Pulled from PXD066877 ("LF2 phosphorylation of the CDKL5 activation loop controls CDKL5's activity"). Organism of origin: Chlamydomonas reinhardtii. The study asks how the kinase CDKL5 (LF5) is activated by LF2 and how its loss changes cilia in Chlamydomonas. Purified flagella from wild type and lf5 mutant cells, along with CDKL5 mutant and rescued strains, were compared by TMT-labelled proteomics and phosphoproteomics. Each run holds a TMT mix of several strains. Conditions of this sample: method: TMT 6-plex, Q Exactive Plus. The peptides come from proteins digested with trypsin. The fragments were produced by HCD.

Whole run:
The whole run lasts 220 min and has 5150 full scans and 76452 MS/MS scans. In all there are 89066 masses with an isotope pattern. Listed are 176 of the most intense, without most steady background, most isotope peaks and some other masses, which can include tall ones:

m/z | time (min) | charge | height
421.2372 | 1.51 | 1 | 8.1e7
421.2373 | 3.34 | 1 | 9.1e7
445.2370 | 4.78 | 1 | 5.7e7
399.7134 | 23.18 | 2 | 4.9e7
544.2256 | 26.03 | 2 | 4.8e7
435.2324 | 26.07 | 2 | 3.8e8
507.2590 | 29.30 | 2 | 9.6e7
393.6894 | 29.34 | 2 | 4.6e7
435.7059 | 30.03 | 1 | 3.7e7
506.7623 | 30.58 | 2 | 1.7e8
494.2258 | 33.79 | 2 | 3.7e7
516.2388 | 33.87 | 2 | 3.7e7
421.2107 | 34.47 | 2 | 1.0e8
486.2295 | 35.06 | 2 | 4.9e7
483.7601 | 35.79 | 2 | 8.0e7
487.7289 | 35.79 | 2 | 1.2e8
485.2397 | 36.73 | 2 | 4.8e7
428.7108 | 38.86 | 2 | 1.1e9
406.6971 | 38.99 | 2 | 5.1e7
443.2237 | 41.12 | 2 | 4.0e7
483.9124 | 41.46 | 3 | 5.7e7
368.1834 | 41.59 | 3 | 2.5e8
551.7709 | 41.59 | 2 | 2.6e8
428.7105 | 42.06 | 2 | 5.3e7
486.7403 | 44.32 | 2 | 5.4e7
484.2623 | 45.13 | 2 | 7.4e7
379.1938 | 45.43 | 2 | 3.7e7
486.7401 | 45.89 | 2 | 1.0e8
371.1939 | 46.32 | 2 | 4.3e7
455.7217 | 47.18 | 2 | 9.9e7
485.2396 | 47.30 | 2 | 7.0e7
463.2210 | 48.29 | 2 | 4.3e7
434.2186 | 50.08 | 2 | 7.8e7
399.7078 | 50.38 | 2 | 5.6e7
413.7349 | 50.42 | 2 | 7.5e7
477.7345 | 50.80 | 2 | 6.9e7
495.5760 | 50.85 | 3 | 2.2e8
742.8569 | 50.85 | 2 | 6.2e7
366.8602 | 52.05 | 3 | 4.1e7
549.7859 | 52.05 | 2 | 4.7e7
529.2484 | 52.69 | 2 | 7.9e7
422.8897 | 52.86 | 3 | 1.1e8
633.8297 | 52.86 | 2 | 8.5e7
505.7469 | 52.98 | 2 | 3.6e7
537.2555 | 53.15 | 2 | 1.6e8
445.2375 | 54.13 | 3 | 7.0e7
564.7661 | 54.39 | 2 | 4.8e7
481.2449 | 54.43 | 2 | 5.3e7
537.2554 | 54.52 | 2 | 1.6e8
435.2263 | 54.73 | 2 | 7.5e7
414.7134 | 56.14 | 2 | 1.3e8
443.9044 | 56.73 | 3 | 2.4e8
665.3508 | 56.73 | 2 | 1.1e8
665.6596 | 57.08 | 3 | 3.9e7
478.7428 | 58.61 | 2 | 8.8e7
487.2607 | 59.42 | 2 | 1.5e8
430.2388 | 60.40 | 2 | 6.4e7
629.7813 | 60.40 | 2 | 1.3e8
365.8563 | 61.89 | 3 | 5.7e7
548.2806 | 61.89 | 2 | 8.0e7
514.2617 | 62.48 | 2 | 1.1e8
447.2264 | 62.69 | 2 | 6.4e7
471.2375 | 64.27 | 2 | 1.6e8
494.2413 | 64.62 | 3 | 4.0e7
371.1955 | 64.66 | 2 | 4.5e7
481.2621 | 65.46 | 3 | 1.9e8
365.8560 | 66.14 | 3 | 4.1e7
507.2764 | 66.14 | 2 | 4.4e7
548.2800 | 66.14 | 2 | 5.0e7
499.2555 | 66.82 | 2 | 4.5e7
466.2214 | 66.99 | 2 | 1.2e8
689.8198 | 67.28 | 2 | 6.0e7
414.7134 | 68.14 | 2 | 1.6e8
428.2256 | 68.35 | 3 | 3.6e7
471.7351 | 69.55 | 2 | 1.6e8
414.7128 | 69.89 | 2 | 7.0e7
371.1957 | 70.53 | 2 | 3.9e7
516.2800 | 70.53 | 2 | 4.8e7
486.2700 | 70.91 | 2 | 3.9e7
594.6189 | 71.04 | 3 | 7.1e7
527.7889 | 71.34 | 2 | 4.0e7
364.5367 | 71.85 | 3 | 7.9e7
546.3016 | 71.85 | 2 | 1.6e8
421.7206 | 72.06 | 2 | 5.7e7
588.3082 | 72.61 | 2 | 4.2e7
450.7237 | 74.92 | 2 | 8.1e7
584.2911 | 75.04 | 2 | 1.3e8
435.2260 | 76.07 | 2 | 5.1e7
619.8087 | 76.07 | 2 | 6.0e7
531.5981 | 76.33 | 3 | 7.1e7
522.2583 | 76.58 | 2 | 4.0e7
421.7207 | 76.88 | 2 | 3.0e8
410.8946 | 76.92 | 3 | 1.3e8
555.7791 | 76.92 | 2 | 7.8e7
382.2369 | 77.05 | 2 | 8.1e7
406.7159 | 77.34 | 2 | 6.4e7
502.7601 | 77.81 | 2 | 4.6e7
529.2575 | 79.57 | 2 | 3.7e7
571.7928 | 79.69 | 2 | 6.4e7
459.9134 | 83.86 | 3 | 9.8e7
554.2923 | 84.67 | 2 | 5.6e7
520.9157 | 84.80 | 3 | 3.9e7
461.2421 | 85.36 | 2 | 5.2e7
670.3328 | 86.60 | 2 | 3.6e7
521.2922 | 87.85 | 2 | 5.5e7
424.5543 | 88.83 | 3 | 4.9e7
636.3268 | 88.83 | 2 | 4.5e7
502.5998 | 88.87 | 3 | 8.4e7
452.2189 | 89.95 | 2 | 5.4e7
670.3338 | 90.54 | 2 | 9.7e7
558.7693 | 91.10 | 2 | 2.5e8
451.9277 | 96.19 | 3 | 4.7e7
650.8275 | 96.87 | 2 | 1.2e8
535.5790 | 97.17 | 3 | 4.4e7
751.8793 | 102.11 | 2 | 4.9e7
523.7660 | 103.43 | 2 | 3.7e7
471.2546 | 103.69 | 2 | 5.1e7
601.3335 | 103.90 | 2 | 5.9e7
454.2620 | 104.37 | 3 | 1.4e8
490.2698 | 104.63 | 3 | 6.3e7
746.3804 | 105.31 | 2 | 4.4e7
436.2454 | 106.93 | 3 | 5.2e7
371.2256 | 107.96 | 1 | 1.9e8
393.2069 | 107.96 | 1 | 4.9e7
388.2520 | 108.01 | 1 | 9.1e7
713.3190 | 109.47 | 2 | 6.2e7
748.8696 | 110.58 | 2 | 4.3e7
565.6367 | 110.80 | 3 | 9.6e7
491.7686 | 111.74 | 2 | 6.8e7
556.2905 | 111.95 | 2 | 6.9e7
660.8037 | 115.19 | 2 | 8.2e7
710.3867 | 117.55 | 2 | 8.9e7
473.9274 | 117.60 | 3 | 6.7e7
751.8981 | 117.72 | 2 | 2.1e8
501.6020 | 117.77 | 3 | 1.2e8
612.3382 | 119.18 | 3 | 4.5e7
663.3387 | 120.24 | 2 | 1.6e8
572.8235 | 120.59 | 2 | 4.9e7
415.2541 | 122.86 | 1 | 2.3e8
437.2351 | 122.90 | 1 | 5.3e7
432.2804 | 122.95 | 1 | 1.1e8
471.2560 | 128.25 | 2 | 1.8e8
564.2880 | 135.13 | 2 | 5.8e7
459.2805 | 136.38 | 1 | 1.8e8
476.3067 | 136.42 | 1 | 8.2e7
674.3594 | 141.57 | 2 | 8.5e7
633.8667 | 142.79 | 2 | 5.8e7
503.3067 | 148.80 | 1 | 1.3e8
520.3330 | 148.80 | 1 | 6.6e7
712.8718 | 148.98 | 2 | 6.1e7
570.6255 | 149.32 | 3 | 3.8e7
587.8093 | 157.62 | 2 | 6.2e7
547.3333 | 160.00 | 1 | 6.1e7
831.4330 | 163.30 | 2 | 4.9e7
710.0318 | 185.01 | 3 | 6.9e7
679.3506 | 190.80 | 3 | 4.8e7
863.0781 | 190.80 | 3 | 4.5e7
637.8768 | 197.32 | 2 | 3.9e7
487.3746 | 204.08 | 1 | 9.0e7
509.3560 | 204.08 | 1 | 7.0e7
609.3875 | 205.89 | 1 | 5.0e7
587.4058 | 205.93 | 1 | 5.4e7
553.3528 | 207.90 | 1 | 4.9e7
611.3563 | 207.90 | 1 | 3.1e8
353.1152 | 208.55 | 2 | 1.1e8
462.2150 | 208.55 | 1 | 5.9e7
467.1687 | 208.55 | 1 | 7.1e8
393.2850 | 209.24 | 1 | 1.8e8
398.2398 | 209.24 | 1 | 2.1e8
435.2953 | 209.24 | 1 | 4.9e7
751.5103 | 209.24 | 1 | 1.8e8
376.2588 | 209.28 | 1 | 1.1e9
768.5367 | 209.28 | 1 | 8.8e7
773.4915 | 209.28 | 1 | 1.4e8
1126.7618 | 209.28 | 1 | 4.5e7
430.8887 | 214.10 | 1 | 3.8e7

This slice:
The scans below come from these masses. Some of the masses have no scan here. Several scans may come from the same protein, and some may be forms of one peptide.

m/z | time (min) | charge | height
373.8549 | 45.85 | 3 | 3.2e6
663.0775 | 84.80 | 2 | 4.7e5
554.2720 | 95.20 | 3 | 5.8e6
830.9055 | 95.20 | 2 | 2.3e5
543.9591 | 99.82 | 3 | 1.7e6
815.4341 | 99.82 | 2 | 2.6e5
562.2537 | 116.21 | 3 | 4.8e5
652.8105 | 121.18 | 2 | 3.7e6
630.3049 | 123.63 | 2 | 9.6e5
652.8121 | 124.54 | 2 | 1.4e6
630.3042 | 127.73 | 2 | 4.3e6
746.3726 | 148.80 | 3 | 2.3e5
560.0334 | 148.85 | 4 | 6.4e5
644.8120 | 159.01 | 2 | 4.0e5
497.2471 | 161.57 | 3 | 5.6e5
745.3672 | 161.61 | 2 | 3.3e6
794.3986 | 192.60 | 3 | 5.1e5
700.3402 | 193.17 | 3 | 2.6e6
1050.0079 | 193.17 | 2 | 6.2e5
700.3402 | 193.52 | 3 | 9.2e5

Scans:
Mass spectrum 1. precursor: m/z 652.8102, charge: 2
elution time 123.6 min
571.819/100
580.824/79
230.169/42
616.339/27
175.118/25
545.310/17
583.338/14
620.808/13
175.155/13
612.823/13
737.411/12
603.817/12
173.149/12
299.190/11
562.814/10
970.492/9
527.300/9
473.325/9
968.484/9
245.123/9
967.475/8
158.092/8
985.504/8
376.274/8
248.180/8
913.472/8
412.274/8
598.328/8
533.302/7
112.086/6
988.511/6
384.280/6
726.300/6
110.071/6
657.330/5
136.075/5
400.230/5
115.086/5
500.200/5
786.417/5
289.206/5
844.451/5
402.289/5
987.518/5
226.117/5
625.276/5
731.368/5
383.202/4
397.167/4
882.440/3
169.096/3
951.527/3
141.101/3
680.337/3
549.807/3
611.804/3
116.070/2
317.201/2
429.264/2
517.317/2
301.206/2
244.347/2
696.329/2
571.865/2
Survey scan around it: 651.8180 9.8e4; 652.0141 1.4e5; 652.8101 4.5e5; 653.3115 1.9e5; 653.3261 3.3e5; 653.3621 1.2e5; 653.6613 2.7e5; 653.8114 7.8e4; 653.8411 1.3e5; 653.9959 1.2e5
Candidate sequences:
  [TMT6plex]-S[Phospho]IDM[Oxidation]GTLSR (highly likely, 90%)
Explained peaks: imm(R-17) at 112.086 | y_1-17 at 158.092 | y_1 at 175.118 | tag ion at 230.169 | y_2-17 at 245.123 | b_1 at 397.167 | b_2-98 at 412.274 | b_3-98 at 527.300 | y_5 at 533.302 | prec-98^2 at 603.817 | y_6-64 at 616.339 | prec-64^2 at 620.808 | b_3 at 625.276 | y_6 at 680.337 | y_7-64 at 731.368 | y_8-64 at 844.451

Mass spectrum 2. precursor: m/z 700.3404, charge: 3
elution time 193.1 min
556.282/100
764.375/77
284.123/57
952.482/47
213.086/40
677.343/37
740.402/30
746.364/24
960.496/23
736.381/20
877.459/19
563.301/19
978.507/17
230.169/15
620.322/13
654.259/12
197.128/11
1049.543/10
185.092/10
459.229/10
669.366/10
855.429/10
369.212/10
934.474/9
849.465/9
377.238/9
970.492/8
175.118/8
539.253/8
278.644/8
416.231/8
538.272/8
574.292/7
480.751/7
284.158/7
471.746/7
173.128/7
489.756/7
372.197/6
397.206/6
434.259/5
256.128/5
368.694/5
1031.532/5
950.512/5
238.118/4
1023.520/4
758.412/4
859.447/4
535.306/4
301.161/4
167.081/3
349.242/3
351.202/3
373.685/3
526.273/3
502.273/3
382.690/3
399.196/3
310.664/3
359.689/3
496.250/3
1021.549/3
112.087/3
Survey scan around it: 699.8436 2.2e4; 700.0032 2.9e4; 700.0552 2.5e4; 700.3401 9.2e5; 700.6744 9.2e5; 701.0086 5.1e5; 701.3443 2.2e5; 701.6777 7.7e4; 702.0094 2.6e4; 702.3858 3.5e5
Candidate sequences:
  [TMT6plex]-FGEGGSLTAPDALPSAGS[Phospho]R (highly likely, 90%)
  [TMT6plex]-FGEGGSLTAPDALPS[Phospho]AGSR (less likely, 10%)
Explained peaks, taking the likeliest candidate: imm(R-17) at 112.087 | PS-18 internal at 167.081 | y_1 at 175.118 | PS internal at 185.092 | PD internal at 213.086 | tag ion at 230.169 | PSA-18 internal at 238.118 | PSA internal at 256.128 | y_6-98^2 at 278.644 | APD internal at 284.123 | y_3-98 at 301.161 | a_1 at 349.242 | ALPS internal at 369.212 | y_4-98 at 372.197 | b_1 at 377.238 | PDAL internal at 397.206 | b_2 at 434.259 | y_5-98 at 459.229 | a_3 at 535.306 | y_6-98 at 556.282 | b_3 at 563.301 | b_4 at 620.322 | y_6 at 654.259 | y_7-98 at 669.366 | b_5 at 677.343 | a_6 at 736.381 | y_8-98 at 740.402 | b_6-18 at 746.364 | b_6 at 764.375 | a_7 at 849.465 | y_9-98 at 855.429 | b_7-18 at 859.447 | b_7 at 877.459 | a_8 at 950.512 | y_10-98 at 952.482 | b_8-18 at 960.496 | b_8 at 978.507 | a_9 at 1021.549 | y_11-98 at 1023.520 | b_9-18 at 1031.532 | b_9 at 1049.543

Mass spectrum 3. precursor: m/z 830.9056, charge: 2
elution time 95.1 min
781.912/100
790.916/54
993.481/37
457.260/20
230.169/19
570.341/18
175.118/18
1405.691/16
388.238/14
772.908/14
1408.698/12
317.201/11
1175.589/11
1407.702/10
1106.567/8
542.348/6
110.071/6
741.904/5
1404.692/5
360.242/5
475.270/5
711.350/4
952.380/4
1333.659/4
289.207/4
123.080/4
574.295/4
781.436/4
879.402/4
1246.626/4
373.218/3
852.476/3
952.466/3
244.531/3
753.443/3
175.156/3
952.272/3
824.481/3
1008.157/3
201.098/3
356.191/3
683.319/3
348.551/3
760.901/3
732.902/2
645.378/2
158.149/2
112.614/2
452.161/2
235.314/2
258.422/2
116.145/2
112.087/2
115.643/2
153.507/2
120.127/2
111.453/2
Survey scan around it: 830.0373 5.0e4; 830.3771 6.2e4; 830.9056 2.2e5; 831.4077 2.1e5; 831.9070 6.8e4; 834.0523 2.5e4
Candidate sequences:
  [TMT6plex]-SAS[Phospho]LPNAHGGSPTR (almost certain, 99%)
Explained peaks: imm(H) at 110.071 | imm(R-17) at 112.087 | y_1 at 175.118 | tag ion at 230.169 | a_1 at 289.207 | b_1 at 317.201 | y_3-17 at 356.191 | a_2 at 360.242 | y_3 at 373.218 | b_2 at 388.238 | b_3-98 at 457.260 | b_4-98 at 570.341 | y_6 at 574.295 | y_7 at 711.350 | b_6-98 at 781.436 | prec-98^2 at 781.912 | b_7-98 at 852.476 | y_10 at 993.481 | y_11 at 1106.567 | y_12-98 at 1175.589 | y_13-98 at 1246.626

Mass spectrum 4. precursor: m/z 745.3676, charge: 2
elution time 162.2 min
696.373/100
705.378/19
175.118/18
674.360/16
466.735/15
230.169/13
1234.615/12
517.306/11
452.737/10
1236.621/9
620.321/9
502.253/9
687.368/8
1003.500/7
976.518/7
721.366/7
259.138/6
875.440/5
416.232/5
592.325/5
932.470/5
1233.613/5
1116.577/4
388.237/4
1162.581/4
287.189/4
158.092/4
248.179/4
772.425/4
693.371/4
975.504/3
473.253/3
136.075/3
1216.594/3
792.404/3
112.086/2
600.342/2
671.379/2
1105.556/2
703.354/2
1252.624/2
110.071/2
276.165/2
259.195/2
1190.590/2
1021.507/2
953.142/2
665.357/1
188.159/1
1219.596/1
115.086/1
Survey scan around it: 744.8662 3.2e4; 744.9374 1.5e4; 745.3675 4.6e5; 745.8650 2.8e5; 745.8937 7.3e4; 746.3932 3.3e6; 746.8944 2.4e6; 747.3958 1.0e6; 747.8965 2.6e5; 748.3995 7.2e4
Candidate sequences:
  [TMT6plex]-GEGFTAT[Phospho]GALTR (almost certain, 99%)
Explained peaks: imm(R-17) at 112.086 | y_1-17 at 158.092 | y_1 at 175.118 | tag ion at 230.169 | y_2-17 at 259.138 | a_1 at 259.195 | y_2 at 276.165 | b_1 at 287.189 | a_2 at 388.237 | b_2 at 416.232 | b_3 at 473.253 | y_5 at 517.306 | a_4 at 592.325 | y_6-98 at 600.342 | b_4 at 620.321 | y_7-98 at 671.379 | a_5 at 693.371 | prec-98^2 at 696.373 | b_5-18 at 703.354 | b_5 at 721.366 | y_8-98 at 772.425 | b_6 at 792.404 | b_7-98 at 875.440 | b_8-98 at 932.470 | y_10-98 at 976.518 | b_9-98 at 1003.500 | y_11-98 at 1105.556 | b_10-98 at 1116.577

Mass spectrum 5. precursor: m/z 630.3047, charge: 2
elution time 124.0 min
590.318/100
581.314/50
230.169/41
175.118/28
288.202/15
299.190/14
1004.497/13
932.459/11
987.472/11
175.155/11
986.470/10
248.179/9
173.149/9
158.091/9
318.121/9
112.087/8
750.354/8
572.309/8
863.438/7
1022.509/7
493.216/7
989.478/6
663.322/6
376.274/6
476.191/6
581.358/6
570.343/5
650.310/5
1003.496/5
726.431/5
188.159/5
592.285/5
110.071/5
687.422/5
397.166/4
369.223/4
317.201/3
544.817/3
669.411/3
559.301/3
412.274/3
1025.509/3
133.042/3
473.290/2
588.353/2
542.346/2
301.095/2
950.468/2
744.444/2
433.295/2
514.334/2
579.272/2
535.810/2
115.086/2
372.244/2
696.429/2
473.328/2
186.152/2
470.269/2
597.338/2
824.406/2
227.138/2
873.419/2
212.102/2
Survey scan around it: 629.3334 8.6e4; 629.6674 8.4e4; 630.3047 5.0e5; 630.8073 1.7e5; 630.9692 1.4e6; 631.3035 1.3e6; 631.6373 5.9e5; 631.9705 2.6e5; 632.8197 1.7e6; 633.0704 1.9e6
Candidate sequences:
  [TMT6plex]-S[Phospho]LSAVGTC[Carbamidomethyl]R (almost certain, 99%)
Explained peaks: imm(R-17) at 112.087 | imm(C(cam)) at 133.042 | y_1-17 at 158.091 | y_1 at 175.118 | tag ion at 230.169 | y_2-17 at 318.121 | b_1 at 397.166 | b_2-98 at 412.274 | y_4-17 at 476.191 | y_4 at 493.216 | b_4-98 at 570.343 | b_3-18 at 579.272 | prec-98^2 at 581.314 | y_5 at 592.285 | b_4-18 at 650.310 | y_6 at 663.322 | b_5-98 at 669.411 | b_6-98 at 726.431 | y_7 at 750.354 | b_6 at 824.406 | y_8 at 863.438

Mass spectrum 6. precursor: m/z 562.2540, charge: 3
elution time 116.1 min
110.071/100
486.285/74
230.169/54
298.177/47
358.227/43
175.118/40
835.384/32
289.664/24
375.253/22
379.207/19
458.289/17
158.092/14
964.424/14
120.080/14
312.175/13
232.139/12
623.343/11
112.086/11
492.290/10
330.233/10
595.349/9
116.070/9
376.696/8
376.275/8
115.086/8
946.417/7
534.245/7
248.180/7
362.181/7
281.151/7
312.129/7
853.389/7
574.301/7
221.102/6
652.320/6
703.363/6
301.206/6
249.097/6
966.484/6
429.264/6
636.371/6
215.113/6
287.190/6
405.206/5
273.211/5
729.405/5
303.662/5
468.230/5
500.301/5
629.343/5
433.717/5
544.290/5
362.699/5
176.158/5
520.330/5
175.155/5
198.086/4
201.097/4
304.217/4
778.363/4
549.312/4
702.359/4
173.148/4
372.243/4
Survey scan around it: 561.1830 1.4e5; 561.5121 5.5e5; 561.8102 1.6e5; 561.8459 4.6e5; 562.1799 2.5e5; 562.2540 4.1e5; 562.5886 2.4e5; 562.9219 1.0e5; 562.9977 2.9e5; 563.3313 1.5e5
Candidate sequences:
  [TMT6plex]-QQHEGGS[Phospho]C[Carbamidomethyl]IFGR (almost certain, 99%)
Explained peaks: imm(H) at 110.071 | imm(R-17) at 112.086 | imm(F) at 120.080 | y_1-17 at 158.092 | y_1 at 175.118 | y_2-17 at 215.113 | tag ion at 230.169 | y_2 at 232.139 | b_3-17^2 at 303.662 | b_3^2 at 312.175 | a_1 at 330.233 | b_1 at 358.227 | y_3-17 at 362.181 | b_4^2 at 376.696 | y_3 at 379.207 | b_5^2 at 405.206 | b_6^2 at 433.717 | a_2 at 458.289 | b_7-98^2 at 468.230 | b_2 at 486.285 | y_4 at 492.290 | a_3 at 595.349 | b_3 at 623.343 | y_5 at 652.320 | y_7-98 at 778.363 | y_8-98 at 835.384 | y_9-98 at 964.424

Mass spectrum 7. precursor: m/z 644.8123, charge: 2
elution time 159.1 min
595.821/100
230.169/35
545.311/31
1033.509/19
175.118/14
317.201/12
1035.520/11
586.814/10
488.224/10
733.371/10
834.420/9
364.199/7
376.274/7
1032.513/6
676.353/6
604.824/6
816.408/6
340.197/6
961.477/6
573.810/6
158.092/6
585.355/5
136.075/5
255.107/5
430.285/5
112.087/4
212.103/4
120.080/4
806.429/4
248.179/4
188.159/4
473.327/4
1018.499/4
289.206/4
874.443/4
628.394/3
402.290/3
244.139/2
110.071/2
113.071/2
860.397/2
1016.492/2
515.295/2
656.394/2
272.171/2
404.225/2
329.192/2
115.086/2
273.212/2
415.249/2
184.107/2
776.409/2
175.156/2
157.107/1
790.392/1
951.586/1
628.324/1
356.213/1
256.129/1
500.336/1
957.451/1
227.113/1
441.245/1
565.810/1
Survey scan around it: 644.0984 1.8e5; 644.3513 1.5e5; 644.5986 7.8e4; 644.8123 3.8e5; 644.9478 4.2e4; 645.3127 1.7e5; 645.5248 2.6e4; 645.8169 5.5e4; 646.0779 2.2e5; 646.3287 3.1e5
Candidate sequences:
  [TMT6plex]-SIDMGTLS[Phospho]R (almost certain, 98%)
Explained peaks: imm(R-17) at 112.087 | y_1-18 at 157.107 | y_1-17 at 158.092 | y_1 at 175.118 | tag ion at 230.169 | y_2-98 at 244.139 | a_1 at 289.206 | b_1 at 317.201 | a_2 at 402.290 | b_2 at 430.285 | y_5-98 at 515.295 | b_3 at 545.311 | prec-98^2 at 595.821 | b_4 at 676.353 | b_5 at 733.371 | a_6 at 806.429 | b_6-18 at 816.408 | b_6 at 834.420 | y_8-98 at 874.443

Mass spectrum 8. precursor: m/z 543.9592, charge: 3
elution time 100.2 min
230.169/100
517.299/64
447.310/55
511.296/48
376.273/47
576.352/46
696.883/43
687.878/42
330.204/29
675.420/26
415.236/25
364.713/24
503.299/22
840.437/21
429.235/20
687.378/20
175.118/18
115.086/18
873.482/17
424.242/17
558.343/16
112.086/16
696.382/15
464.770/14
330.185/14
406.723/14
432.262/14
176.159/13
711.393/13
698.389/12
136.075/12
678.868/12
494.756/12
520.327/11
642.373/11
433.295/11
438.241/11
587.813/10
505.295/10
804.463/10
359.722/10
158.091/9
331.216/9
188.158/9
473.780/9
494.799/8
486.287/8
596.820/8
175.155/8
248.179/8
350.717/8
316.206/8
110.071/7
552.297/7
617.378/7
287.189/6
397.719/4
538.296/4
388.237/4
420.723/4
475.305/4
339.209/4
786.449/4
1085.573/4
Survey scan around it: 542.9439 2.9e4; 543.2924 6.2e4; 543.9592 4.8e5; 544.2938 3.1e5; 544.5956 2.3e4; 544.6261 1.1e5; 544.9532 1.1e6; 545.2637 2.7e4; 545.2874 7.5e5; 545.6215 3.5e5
Candidate sequences:
  [TMT6plex]-TTARS[Phospho]EVEAK[TMT6plex] (almost certain, 99%)
Explained peaks: imm(R-17) at 112.086 | tag ion at 230.169 | b_4^2 at 330.204 | b_1 at 331.216 | b_5-98^2 at 364.713 | y_1 at 376.273 | b_6-98^2 at 429.235 | b_2 at 432.262 | y_2 at 447.310 | a_3 at 475.305 | b_3 at 503.299 | prec-98^3 at 511.296 | y_3-18 at 558.343 | y_3 at 576.352 | b_4-17 at 642.373 | y_4 at 675.420 | y_5-18 at 786.449 | y_5 at 804.463 | y_6-98 at 873.482 | b_8-98 at 1085.573

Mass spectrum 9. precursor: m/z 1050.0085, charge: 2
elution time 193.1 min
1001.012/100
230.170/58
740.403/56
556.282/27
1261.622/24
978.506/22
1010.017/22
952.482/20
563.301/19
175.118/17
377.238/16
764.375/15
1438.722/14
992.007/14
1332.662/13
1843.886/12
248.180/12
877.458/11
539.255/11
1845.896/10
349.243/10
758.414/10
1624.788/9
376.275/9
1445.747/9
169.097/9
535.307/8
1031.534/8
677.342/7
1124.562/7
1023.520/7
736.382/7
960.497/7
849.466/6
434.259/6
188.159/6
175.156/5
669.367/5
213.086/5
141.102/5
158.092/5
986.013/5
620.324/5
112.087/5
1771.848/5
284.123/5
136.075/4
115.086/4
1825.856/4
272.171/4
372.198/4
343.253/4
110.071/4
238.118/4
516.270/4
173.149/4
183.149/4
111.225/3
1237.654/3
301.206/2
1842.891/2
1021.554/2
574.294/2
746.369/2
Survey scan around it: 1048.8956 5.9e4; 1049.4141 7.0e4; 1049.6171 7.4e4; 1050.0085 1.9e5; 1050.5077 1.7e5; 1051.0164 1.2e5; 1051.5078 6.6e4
The same neutral mass as scan 2, in a different charge state and at about the same time. The peaks in common include scan 2's b_2, b_3, b_4, b_5, b_6, b_7, b_8 and y_1.
Candidate sequences:
  [TMT6plex]-FGEGGSLTAPDALPSAGS[Phospho]R (highly likely, 90%)
  [TMT6plex]-FGEGGSLTAPDALPS[Phospho]AGSR (less likely, 10%)
Explained peaks, taking the likeliest candidate: imm(R-17) at 112.087 | AP-28 internal at 141.102 | y_1-17 at 158.092 | AP internal at 169.097 | y_1 at 175.118 | PD internal at 213.086 | tag ion at 230.170 | APD internal at 284.123 | a_1 at 349.243 | y_4-98 at 372.198 | b_1 at 377.238 | b_2 at 434.259 | a_3 at 535.307 | y_6-98 at 556.282 | b_3 at 563.301 | b_4 at 620.324 | y_7-98 at 669.367 | b_5 at 677.342 | a_6 at 736.382 | y_8-98 at 740.403 | b_6-18 at 746.369 | b_6 at 764.375 | a_7 at 849.466 | b_7 at 877.458 | y_10-98 at 952.482 | b_8-18 at 960.497 | b_8 at 978.506 | prec-98^2 at 1001.012 | y_11-98 at 1023.520 | b_9-18 at 1031.534 | y_12-98 at 1124.562 | y_13-98 at 1237.654 | b_11 at 1261.622 | b_12 at 1332.662 | y_16-98 at 1438.722 | b_13 at 1445.747 | y_18-98 at 1624.788

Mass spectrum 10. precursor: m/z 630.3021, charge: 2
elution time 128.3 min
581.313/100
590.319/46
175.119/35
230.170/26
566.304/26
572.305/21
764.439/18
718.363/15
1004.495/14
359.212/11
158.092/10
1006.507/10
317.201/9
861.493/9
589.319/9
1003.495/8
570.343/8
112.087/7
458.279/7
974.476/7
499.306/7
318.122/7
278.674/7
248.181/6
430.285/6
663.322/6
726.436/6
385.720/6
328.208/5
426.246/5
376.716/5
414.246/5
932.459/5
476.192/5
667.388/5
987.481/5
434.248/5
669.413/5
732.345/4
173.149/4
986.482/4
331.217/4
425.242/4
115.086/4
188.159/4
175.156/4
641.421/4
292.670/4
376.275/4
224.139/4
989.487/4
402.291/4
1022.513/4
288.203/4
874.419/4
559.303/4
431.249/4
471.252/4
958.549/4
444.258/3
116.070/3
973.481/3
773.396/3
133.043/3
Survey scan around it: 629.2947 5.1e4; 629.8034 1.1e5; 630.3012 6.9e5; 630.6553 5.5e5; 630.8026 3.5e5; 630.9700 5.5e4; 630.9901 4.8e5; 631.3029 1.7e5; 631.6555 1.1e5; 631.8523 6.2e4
Candidate sequences:
  [TMT6plex]-SLS[Phospho]AVGTC[Carbamidomethyl]R (highly likely, 90%)
Explained peaks: imm(R-17) at 112.087 | imm(C(cam)) at 133.043 | y_1-17 at 158.092 | y_1 at 175.119 | tag ion at 230.170 | b_1 at 317.201 | y_2-17 at 318.122 | a_2 at 402.291 | b_2 at 430.285 | y_4-17 at 476.192 | b_3-98 at 499.306 | b_4-98 at 570.343 | prec-98^2 at 581.313 | y_6 at 663.322 | b_5-98 at 669.413 | b_6-98 at 726.436 | y_7-98 at 732.345

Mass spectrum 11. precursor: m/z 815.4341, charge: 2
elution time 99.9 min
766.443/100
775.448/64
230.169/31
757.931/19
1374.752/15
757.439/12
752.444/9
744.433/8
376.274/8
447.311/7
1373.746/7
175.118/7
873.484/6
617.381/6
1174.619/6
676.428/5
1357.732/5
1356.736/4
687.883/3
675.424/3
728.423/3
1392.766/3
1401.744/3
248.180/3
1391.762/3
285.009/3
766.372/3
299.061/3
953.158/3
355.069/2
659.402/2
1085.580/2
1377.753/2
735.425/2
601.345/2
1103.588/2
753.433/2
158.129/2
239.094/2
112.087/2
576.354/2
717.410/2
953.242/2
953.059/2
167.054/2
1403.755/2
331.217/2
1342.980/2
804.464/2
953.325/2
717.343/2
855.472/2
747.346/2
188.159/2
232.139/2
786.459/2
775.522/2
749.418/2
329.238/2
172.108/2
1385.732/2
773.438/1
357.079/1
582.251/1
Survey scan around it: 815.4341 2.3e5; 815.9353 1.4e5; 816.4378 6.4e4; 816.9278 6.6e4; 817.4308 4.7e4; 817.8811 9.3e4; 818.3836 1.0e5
The same neutral mass as scan 8, at another charge and at about the same time. Recurring here: scan 8's b_1, y_1, y_2, y_3, y_4 and y_5.
Candidate sequences:
  [TMT6plex]-TTARS[Phospho]EVEAK[TMT6plex] (almost certain, 99%)
Explained peaks: imm(R-17) at 112.087 | tag ion at 230.169 | b_1 at 331.217 | y_1 at 376.274 | y_2 at 447.311 | y_3 at 576.354 | y_9-98^2 at 601.345 | b_4 at 659.402 | y_4 at 675.424 | b_5-98 at 728.423 | prec-98^2 at 766.443 | y_5-18 at 786.459 | y_5 at 804.464 | y_6-98 at 873.484 | b_8-98 at 1085.580

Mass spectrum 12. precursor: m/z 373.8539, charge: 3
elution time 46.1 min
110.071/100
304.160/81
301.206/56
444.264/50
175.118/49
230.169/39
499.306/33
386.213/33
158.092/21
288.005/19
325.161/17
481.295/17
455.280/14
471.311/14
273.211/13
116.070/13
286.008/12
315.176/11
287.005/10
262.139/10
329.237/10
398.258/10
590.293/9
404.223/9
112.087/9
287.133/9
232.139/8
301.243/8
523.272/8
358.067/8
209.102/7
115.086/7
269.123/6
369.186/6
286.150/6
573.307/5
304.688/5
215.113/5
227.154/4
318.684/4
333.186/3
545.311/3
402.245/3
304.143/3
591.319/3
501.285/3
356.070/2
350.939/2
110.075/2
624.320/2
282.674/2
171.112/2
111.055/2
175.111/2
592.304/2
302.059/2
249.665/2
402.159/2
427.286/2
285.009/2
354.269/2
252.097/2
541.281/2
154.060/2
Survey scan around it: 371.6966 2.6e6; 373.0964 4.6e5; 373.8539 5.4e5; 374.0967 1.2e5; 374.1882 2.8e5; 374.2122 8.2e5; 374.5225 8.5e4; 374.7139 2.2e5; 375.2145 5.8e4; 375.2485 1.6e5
Candidate sequences:
  [TMT6plex]-APTHAT[Phospho]GR (more likely than not, 75%)
  [TMT6plex]-APT[Phospho]HATGR (less likely, 15%)
Explained peaks, taking the likeliest candidate: imm(H) at 110.071 | imm(R-17) at 112.087 | y_1-17 at 158.092 | y_1 at 175.118 | HA internal at 209.102 | y_2-17 at 215.113 | tag ion at 230.169 | y_2 at 232.139 | y_5-98^2 at 262.139 | a_1 at 273.211 | b_1 at 301.206 | y_3-98 at 315.176 | b_4^2 at 318.684 | y_4-98 at 386.213 | b_2 at 398.258 | a_3 at 471.311 | b_3-18 at 481.295 | b_3 at 499.306 | y_5-98 at 523.272 | y_6-98 at 624.320

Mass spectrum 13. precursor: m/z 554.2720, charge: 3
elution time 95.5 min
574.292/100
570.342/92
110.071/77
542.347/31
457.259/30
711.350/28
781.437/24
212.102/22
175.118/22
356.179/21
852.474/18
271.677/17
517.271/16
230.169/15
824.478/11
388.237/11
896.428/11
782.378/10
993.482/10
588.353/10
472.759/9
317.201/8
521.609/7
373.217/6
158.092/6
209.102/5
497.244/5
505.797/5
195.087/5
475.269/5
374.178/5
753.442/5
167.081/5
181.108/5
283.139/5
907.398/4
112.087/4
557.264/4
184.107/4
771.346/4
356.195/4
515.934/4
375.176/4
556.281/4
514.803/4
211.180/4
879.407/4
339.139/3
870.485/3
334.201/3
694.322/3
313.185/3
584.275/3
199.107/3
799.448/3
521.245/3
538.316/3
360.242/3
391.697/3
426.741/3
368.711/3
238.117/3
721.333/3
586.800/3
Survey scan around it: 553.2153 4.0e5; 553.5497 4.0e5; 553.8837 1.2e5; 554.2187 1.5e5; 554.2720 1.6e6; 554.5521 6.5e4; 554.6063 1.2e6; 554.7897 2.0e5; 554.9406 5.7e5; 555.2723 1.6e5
Same neutral mass as scan 3, at another charge and at about the same time. Shared peaks include scan 3's b_1, b_2, y_1, y_3, y_6, y_7 and y_10.
Candidate sequences:
  [TMT6plex]-SAS[Phospho]LPNAHGGSPTR (almost certain, 99%)
Explained peaks: imm(H) at 110.071 | imm(R-17) at 112.087 | y_1-17 at 158.092 | y_1 at 175.118 | AH-28 internal at 181.108 | PN-28 internal at 184.107 | HG internal at 195.087 | PT internal at 199.107 | AH internal at 209.102 | PN internal at 212.102 | tag ion at 230.169 | PNA internal at 283.139 | b_1 at 317.201 | HGGS internal at 339.139 | y_7^2 at 356.179 | y_3-17 at 356.195 | a_2 at 360.242 | y_3 at 373.217 | b_2 at 388.237 | y_8^2 at 391.697 | b_3-98 at 457.259 | y_10^2 at 497.244 | y_5 at 517.271 | prec-98^3 at 521.609 | y_6-18 at 556.281 | y_6-17 at 557.264 | b_4-98 at 570.342 | y_6 at 574.292 | y_7-17 at 694.322 | y_7 at 711.350 | b_6-98 at 781.437 | b_7-98 at 852.474 | b_6 at 879.407 | y_9 at 896.428 | y_10 at 993.482

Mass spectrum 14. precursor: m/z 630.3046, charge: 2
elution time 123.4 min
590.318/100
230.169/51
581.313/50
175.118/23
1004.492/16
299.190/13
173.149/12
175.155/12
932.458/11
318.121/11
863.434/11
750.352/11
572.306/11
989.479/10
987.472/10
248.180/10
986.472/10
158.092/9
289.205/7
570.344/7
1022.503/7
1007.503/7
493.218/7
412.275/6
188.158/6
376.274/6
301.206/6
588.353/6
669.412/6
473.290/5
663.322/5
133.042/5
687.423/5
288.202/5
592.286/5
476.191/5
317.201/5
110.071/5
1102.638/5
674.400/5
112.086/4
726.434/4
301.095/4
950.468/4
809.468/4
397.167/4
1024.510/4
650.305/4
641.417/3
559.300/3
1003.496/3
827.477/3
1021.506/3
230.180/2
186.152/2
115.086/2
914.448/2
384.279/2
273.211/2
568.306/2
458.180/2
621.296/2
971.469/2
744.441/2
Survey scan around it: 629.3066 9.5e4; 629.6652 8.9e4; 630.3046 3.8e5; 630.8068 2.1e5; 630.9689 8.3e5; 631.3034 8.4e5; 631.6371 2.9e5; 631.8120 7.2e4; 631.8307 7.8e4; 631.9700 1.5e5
Same precursor as scan 5. Shared peaks include that scan's b_1, y_1, y_4, y_5, y_6, y_7 and y_8.
Candidate sequences:
  [TMT6plex]-S[Phospho]LSAVGTC[Carbamidomethyl]R (almost certain, 99%)
Explained peaks: imm(R-17) at 112.086 | imm(C(cam)) at 133.042 | y_1-17 at 158.092 | y_1 at 175.118 | tag ion at 230.169 | y_2-17 at 318.121 | b_1 at 397.167 | b_2-98 at 412.275 | y_4-17 at 476.191 | y_4 at 493.218 | b_4-98 at 570.344 | prec-98^2 at 581.313 | y_5 at 592.286 | prec-18^2 at 621.296 | b_4-18 at 650.305 | y_6 at 663.322 | b_5-98 at 669.412 | b_6-98 at 726.434 | y_7 at 750.352 | b_7-98 at 827.477 | y_8 at 863.434

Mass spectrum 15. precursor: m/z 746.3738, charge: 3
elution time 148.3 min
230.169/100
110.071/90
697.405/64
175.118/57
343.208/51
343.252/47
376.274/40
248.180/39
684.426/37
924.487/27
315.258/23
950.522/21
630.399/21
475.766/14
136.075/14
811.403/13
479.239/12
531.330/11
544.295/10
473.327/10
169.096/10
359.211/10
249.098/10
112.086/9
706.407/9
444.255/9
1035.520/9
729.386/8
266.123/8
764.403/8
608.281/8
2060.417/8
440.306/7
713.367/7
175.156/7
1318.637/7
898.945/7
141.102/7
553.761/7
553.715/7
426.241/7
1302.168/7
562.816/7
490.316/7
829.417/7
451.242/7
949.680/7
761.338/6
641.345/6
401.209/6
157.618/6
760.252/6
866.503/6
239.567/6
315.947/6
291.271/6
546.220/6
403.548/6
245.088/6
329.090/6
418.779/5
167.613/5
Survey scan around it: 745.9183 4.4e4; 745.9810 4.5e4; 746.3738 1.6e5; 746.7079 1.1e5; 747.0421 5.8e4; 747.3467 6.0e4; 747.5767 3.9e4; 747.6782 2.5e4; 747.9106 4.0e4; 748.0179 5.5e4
Candidate sequences:
  [TMT6plex]-LPPFHEHQLEAANT[Phospho]PAR (almost certain, 99%)
Explained peaks: imm(H) at 110.071 | imm(R-17) at 112.086 | PA-28 internal at 141.102 | PA internal at 169.096 | y_1 at 175.118 | tag ion at 230.169 | HQ internal at 266.123 | a_1 at 315.258 | y_3 at 343.208 | b_1 at 343.252 | y_4-98 at 426.241 | b_2 at 440.306 | b_6^2 at 475.766 | PPFH internal at 479.239 | b_7^2 at 544.295 | PPFHE internal at 608.281 | b_4 at 684.426 | b_10^2 at 729.386 | y_8-98 at 811.403 | y_16-98^2 at 898.945 | y_9-98 at 924.487 | b_6 at 950.522 | y_12-98 at 1318.637

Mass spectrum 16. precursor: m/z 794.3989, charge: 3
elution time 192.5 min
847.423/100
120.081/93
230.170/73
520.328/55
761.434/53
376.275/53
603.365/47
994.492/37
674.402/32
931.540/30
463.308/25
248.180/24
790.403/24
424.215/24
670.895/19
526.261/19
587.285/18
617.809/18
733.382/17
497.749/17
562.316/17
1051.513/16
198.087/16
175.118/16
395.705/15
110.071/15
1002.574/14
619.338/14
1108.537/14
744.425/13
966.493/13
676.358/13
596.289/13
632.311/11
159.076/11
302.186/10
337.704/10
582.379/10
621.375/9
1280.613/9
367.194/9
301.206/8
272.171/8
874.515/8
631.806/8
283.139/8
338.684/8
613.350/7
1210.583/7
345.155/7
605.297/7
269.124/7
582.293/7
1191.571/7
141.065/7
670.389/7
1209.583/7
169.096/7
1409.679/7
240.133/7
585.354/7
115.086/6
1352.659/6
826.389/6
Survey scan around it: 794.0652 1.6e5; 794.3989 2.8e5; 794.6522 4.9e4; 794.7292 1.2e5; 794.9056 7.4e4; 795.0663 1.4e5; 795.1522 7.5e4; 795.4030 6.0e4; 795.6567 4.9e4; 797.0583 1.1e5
Candidate sequences:
  [TMT6plex]-FGGAGGGGGFGGTAAGLSAT[Phospho]GSK[TMT6plex] selected as M+1 (highly likely, 95%)
  [TMT6plex]-FGGAGGGGGFGGTAAGLS[Phospho]ATGSK[TMT6plex] selected as M+1 (less likely, 5%)
Explained peaks, taking the likeliest candidate: imm(F) at 120.081 | GT-18 internal at 141.065 | GT internal at 159.076 | tag ion at 230.170 | y_4-98^2 at 302.186 | y_5-98^2 at 337.704 | y_1 at 376.275 | y_2 at 463.308 | y_3 at 520.328 | b_4 at 562.316 | y_4-98 at 603.365 | b_5 at 619.338 | y_5-98 at 674.402 | b_6 at 676.358 | b_7 at 733.382 | y_6-98 at 761.434 | b_8 at 790.403 | b_9 at 847.423 | y_7-98 at 874.515 | y_8-98 at 931.540 | a_10 at 966.493 | b_10 at 994.492 | y_9-98 at 1002.574 | b_11 at 1051.513 | b_12 at 1108.537 | b_13-18 at 1191.571 | b_13 at 1209.583 | b_13+i at 1210.583 | b_14 at 1280.613

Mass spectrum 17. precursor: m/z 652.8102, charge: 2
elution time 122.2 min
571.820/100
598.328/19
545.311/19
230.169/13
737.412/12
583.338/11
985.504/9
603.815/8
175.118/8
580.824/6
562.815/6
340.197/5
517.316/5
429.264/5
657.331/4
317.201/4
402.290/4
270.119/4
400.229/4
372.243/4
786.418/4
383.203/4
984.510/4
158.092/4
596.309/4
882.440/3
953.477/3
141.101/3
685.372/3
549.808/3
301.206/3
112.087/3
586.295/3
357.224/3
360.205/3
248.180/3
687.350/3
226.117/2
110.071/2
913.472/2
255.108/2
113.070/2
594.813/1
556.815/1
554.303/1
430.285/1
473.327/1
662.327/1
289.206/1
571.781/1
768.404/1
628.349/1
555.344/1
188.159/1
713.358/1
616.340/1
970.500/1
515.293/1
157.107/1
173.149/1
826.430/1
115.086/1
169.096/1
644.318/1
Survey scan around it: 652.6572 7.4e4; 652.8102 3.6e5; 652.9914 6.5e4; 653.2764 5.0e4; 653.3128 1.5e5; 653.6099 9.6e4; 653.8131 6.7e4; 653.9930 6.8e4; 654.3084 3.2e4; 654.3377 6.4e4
Relative to scan 7, the neutral mass is about 16.00 Da heavier. The peaks in common include scan 7's b_1, b_2, b_3 and y_1.
Candidate sequences:
  [TMT6plex]-SIDM[Oxidation]GTLS[Phospho]R (highly likely, 90%)
  [TMT6plex]-SIDM[Oxidation]GT[Phospho]LSR (less likely, 10%)
Explained peaks, taking the likeliest candidate: imm(R-17) at 112.087 | y_1-18 at 157.107 | y_1-17 at 158.092 | y_1 at 175.118 | tag ion at 230.169 | y_4-17^2 at 270.119 | a_1 at 289.206 | b_1 at 317.201 | y_3-98 at 357.224 | a_2 at 402.290 | b_2 at 430.285 | y_5-98 at 515.293 | a_3 at 517.316 | b_3 at 545.311 | prec-98^2 at 603.815 | b_4-64 at 628.349 | y_6-98 at 662.327 | b_5-64 at 685.372 | b_6-64 at 786.418

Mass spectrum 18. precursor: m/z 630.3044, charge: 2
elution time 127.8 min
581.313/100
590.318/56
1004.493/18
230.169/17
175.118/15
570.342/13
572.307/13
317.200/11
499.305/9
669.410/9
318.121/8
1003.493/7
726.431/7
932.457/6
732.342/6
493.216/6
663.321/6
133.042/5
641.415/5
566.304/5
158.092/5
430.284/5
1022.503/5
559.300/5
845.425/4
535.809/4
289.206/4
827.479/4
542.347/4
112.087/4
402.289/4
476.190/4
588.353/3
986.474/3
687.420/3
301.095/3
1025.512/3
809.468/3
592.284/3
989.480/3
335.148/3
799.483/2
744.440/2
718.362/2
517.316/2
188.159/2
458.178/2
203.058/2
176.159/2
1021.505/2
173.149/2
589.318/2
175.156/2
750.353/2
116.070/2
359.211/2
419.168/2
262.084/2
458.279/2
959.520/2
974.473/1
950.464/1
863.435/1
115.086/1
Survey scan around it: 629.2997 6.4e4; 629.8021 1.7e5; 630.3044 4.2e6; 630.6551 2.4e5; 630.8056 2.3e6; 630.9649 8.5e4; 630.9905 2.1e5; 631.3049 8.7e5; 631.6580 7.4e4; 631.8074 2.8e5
Same precursor as scan 14, but 4 min later. A modification may sit on another residue here, which would move the fragments between the two sites. Shared peaks include that scan's y_1, y_4, y_5 and y_6.
Candidate sequences:
  [TMT6plex]-SLS[Phospho]AVGTC[Carbamidomethyl]R (almost certain, 99%)
Explained peaks: imm(R-17) at 112.087 | imm(C(cam)) at 133.042 | y_1-17 at 158.092 | y_1 at 175.118 | tag ion at 230.169 | TC[Carbamidomethyl] internal at 262.084 | a_1 at 289.206 | b_1 at 317.200 | y_2-17 at 318.121 | y_2 at 335.148 | a_2 at 402.289 | y_3-17 at 419.168 | b_2 at 430.284 | y_4-17 at 476.190 | y_4 at 493.216 | b_3-98 at 499.305 | b_4-98 at 570.342 | prec-98^2 at 581.313 | y_5 at 592.284 | y_6 at 663.321 | b_5-98 at 669.410 | b_6-98 at 726.431 | y_7-98 at 732.342 | b_7-98 at 827.479 | y_8-98 at 845.425

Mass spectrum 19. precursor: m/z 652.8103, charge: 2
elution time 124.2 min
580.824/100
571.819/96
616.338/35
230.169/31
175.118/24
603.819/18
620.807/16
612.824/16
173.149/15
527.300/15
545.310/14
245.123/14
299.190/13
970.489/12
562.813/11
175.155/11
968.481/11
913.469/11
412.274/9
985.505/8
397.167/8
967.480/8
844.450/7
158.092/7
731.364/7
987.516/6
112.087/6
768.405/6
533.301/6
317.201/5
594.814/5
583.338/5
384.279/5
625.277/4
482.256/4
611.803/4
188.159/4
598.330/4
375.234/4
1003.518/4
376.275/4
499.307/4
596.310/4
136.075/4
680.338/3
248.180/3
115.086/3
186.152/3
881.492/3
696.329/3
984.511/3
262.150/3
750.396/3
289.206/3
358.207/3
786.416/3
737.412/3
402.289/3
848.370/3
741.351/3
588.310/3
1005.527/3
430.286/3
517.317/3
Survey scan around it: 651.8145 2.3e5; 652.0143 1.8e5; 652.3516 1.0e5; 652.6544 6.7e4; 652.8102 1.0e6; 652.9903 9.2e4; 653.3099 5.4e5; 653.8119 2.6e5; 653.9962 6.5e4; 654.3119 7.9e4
The same precursor as scan 1. The peaks in common include scan 1's b_1, b_3, y_1, y_5 and y_6.
Candidate sequences:
  [TMT6plex]-S[Phospho]IDM[Oxidation]GTLSR (almost certain, 99%)
Explained peaks: imm(R-17) at 112.087 | y_1-17 at 158.092 | y_1 at 175.118 | tag ion at 230.169 | y_2-17 at 245.123 | y_2 at 262.150 | y_3-17 at 358.207 | y_3 at 375.234 | b_1 at 397.167 | b_2-98 at 412.274 | a_2 at 482.256 | b_3-98 at 527.300 | y_5 at 533.301 | prec-98^2 at 603.819 | y_6-64 at 616.338 | prec-64^2 at 620.807 | b_3 at 625.277 | y_6 at 680.338 | y_7-64 at 731.364 | y_8-64 at 844.450

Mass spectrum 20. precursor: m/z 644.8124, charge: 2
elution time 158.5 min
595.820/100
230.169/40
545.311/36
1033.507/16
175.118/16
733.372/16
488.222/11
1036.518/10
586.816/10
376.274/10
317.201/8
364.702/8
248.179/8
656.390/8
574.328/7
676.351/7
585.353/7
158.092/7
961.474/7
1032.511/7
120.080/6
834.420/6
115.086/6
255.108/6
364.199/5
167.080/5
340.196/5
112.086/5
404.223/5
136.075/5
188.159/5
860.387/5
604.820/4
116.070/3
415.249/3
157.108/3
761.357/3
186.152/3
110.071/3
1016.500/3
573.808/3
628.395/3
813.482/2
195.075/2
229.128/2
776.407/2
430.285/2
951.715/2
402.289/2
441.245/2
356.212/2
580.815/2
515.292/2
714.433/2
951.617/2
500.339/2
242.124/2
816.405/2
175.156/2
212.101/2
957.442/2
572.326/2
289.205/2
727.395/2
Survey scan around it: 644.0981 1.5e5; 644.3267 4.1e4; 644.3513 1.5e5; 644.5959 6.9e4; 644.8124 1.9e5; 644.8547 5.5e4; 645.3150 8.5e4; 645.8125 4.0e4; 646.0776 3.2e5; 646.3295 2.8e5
The same precursor as scan 7. Recurring here: that scan's b_1, b_2, b_3, b_4, b_5, b_6 and y_1.
Candidate sequences:
  [TMT6plex]-SIDMGTLS[Phospho]R (almost certain, 98%)
Explained peaks: imm(R-17) at 112.086 | y_1-18 at 157.108 | y_1-17 at 158.092 | y_1 at 175.118 | tag ion at 230.169 | a_1 at 289.205 | b_1 at 317.201 | a_2 at 402.289 | b_2 at 430.285 | y_5-98 at 515.292 | b_3 at 545.311 | prec-98^2 at 595.820 | b_4 at 676.351 | b_5 at 733.372 | y_7-98 at 761.357 | b_6-18 at 816.405 | b_6 at 834.420

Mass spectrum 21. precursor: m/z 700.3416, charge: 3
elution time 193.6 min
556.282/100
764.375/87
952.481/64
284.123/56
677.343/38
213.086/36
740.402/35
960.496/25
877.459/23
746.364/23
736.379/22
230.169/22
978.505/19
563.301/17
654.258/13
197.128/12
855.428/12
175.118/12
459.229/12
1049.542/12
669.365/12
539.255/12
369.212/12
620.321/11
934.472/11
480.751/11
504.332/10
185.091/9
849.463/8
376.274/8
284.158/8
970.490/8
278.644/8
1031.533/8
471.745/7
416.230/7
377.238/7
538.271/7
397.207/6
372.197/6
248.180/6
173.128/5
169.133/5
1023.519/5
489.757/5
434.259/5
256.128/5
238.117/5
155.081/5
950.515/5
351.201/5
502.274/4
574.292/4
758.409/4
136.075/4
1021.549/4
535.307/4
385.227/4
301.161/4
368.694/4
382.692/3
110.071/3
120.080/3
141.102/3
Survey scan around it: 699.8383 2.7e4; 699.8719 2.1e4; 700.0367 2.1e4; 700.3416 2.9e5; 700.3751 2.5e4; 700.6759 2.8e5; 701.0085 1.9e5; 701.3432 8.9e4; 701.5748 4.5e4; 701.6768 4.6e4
The same neutral mass as scan 9, at another charge. Recurring here: scan 9's b_2, b_3, b_4, b_5, b_6, b_7, b_8 and y_1.
Candidate sequences:
  [TMT6plex]-FGEGGSLTAPDALPSAGS[Phospho]R (highly likely, 90%)
  [TMT6plex]-FGEGGSLTAPDALPS[Phospho]AGSR (less likely, 5%)
Explained peaks, taking the likeliest candidate: imm(F) at 120.080 | y_1 at 175.118 | PS internal at 185.091 | PD internal at 213.086 | tag ion at 230.169 | PSA-18 internal at 238.117 | PSA internal at 256.128 | y_6-98^2 at 278.644 | APD internal at 284.123 | y_3-98 at 301.161 | ALPS internal at 369.212 | y_4-98 at 372.197 | b_1 at 377.238 | PDAL internal at 397.207 | b_2 at 434.259 | y_5-98 at 459.229 | a_3 at 535.307 | y_6-98 at 556.282 | b_3 at 563.301 | b_4 at 620.321 | y_6 at 654.258 | y_7-98 at 669.365 | b_5 at 677.343 | a_6 at 736.379 | y_8-98 at 740.402 | b_6-18 at 746.364 | b_6 at 764.375 | a_7 at 849.463 | y_9-98 at 855.428 | b_7 at 877.459 | a_8 at 950.515 | y_10-98 at 952.481 | b_8-18 at 960.496 | b_8 at 978.505 | a_9 at 1021.549 | y_11-98 at 1023.519 | b_9-18 at 1031.533 | b_9 at 1049.542

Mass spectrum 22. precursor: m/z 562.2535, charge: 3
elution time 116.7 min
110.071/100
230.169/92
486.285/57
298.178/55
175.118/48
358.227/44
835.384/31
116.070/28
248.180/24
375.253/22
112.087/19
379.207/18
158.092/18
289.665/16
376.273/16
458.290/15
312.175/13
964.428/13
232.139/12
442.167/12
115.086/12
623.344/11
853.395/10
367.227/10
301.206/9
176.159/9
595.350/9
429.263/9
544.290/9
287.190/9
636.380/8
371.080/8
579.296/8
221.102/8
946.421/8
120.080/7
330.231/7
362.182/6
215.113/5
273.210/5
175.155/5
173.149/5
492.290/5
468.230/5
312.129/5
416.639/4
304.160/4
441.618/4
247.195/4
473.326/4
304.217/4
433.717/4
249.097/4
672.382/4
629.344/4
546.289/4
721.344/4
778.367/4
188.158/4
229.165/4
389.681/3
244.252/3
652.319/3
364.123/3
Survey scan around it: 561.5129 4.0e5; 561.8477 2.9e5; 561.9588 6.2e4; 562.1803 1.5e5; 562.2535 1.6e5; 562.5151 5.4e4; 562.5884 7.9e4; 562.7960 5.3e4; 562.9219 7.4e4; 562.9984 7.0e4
The same precursor as scan 6. Shared peaks include that scan's b_3, b_3^2, b_6^2, y_1, y_2, y_3, y_4 and y_5.
Candidate sequences:
  [TMT6plex]-QQHEGGS[Phospho]C[Carbamidomethyl]IFGR (almost certain, 99%)
Explained peaks: imm(H) at 110.071 | imm(R-17) at 112.087 | imm(F) at 120.080 | y_1-17 at 158.092 | y_1 at 175.118 | y_2-17 at 215.113 | tag ion at 230.169 | y_2 at 232.139 | b_3^2 at 312.175 | a_1 at 330.231 | b_1 at 358.227 | y_3-17 at 362.182 | y_3 at 379.207 | y_7-98^2 at 389.681 | b_6^2 at 433.717 | a_2 at 458.290 | b_7-98^2 at 468.230 | b_2 at 486.285 | y_4 at 492.290 | a_3 at 595.350 | b_3 at 623.344 | y_5 at 652.319 | y_6-98 at 721.344 | y_7-98 at 778.367 | y_8-98 at 835.384 | y_9-98 at 964.428

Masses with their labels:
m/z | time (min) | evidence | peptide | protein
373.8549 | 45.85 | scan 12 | [TMT6plex]-APTHAT[Phospho]GR (site uncertain) | EF-hand domain-containing protein (A8HNF2)
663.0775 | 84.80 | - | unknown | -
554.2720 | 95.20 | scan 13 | [TMT6plex]-SAS[Phospho]LPNAHGGSPTR | EF-hand domain-containing protein (A8HNF2)
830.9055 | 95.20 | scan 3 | [TMT6plex]-SAS[Phospho]LPNAHGGSPTR | EF-hand domain-containing protein (A8HNF2)
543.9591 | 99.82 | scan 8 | [TMT6plex]-TTARS[Phospho]EVEAK[TMT6plex] | EF-hand domain-containing protein (A8HNF2)
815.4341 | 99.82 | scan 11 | [TMT6plex]-TTARS[Phospho]EVEAK[TMT6plex] | EF-hand domain-containing protein (A8HNF2)
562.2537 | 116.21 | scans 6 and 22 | [TMT6plex]-QQHEGGS[Phospho]C[Carbamidomethyl]IFGR | EF-hand domain-containing protein (A8HNF2)
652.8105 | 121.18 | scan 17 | [TMT6plex]-SIDM[Oxidation]GTLS[Phospho]R (site uncertain) | EF-hand domain-containing protein (A8HNF2)
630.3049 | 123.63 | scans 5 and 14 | [TMT6plex]-S[Phospho]LSAVGTC[Carbamidomethyl]R | EF-hand domain-containing protein (A8HNF2)
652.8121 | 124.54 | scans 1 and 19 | [TMT6plex]-S[Phospho]IDM[Oxidation]GTLSR | EF-hand domain-containing protein (A8HNF2)
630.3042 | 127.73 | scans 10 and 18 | [TMT6plex]-SLS[Phospho]AVGTC[Carbamidomethyl]R | EF-hand domain-containing protein (A8HNF2)
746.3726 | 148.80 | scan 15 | [TMT6plex]-LPPFHEHQLEAANT[Phospho]PAR | EF-hand domain-containing protein (A8HNF2)
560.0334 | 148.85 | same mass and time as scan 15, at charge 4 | [TMT6plex]-LPPFHEHQLEAANT[Phospho]PAR | EF-hand domain-containing protein (A8HNF2)
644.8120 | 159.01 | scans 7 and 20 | [TMT6plex]-SIDMGTLS[Phospho]R | EF-hand domain-containing protein (A8HNF2)
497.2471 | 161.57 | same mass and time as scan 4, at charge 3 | [TMT6plex]-GEGFTAT[Phospho]GALTR | EF-hand domain-containing protein (A8HNF2)
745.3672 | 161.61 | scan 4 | [TMT6plex]-GEGFTAT[Phospho]GALTR | EF-hand domain-containing protein (A8HNF2)
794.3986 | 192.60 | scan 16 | [TMT6plex]-FGGAGGGGGFGGTAAGLSAT[Phospho]GSK[TMT6plex] selected as M+1 (site uncertain) | EF-hand domain-containing protein (A8HNF2)
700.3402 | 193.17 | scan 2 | [TMT6plex]-FGEGGSLTAPDALPSAGS[Phospho]R (site uncertain) | EF-hand domain-containing protein (A8HNF2)
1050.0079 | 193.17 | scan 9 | [TMT6plex]-FGEGGSLTAPDALPSAGS[Phospho]R (site uncertain) | EF-hand domain-containing protein (A8HNF2)
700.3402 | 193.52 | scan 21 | [TMT6plex]-FGEGGSLTAPDALPSAGS[Phospho]R (site uncertain) | EF-hand domain-containing protein (A8HNF2)

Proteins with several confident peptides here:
- Scans 1, 2, 3, 4, 5, 6, 7, 8, 9, 10, 11, 12, 13, 14, 15, 16, 17, 18, 19, 20, 21 and 22: 10 peptides of EF-hand domain-containing protein (CHLRE_01g051050v5, A8HNF2). These scans cover residues 430-469, 560-613, 681-690 and 727-755 of its 758 residues.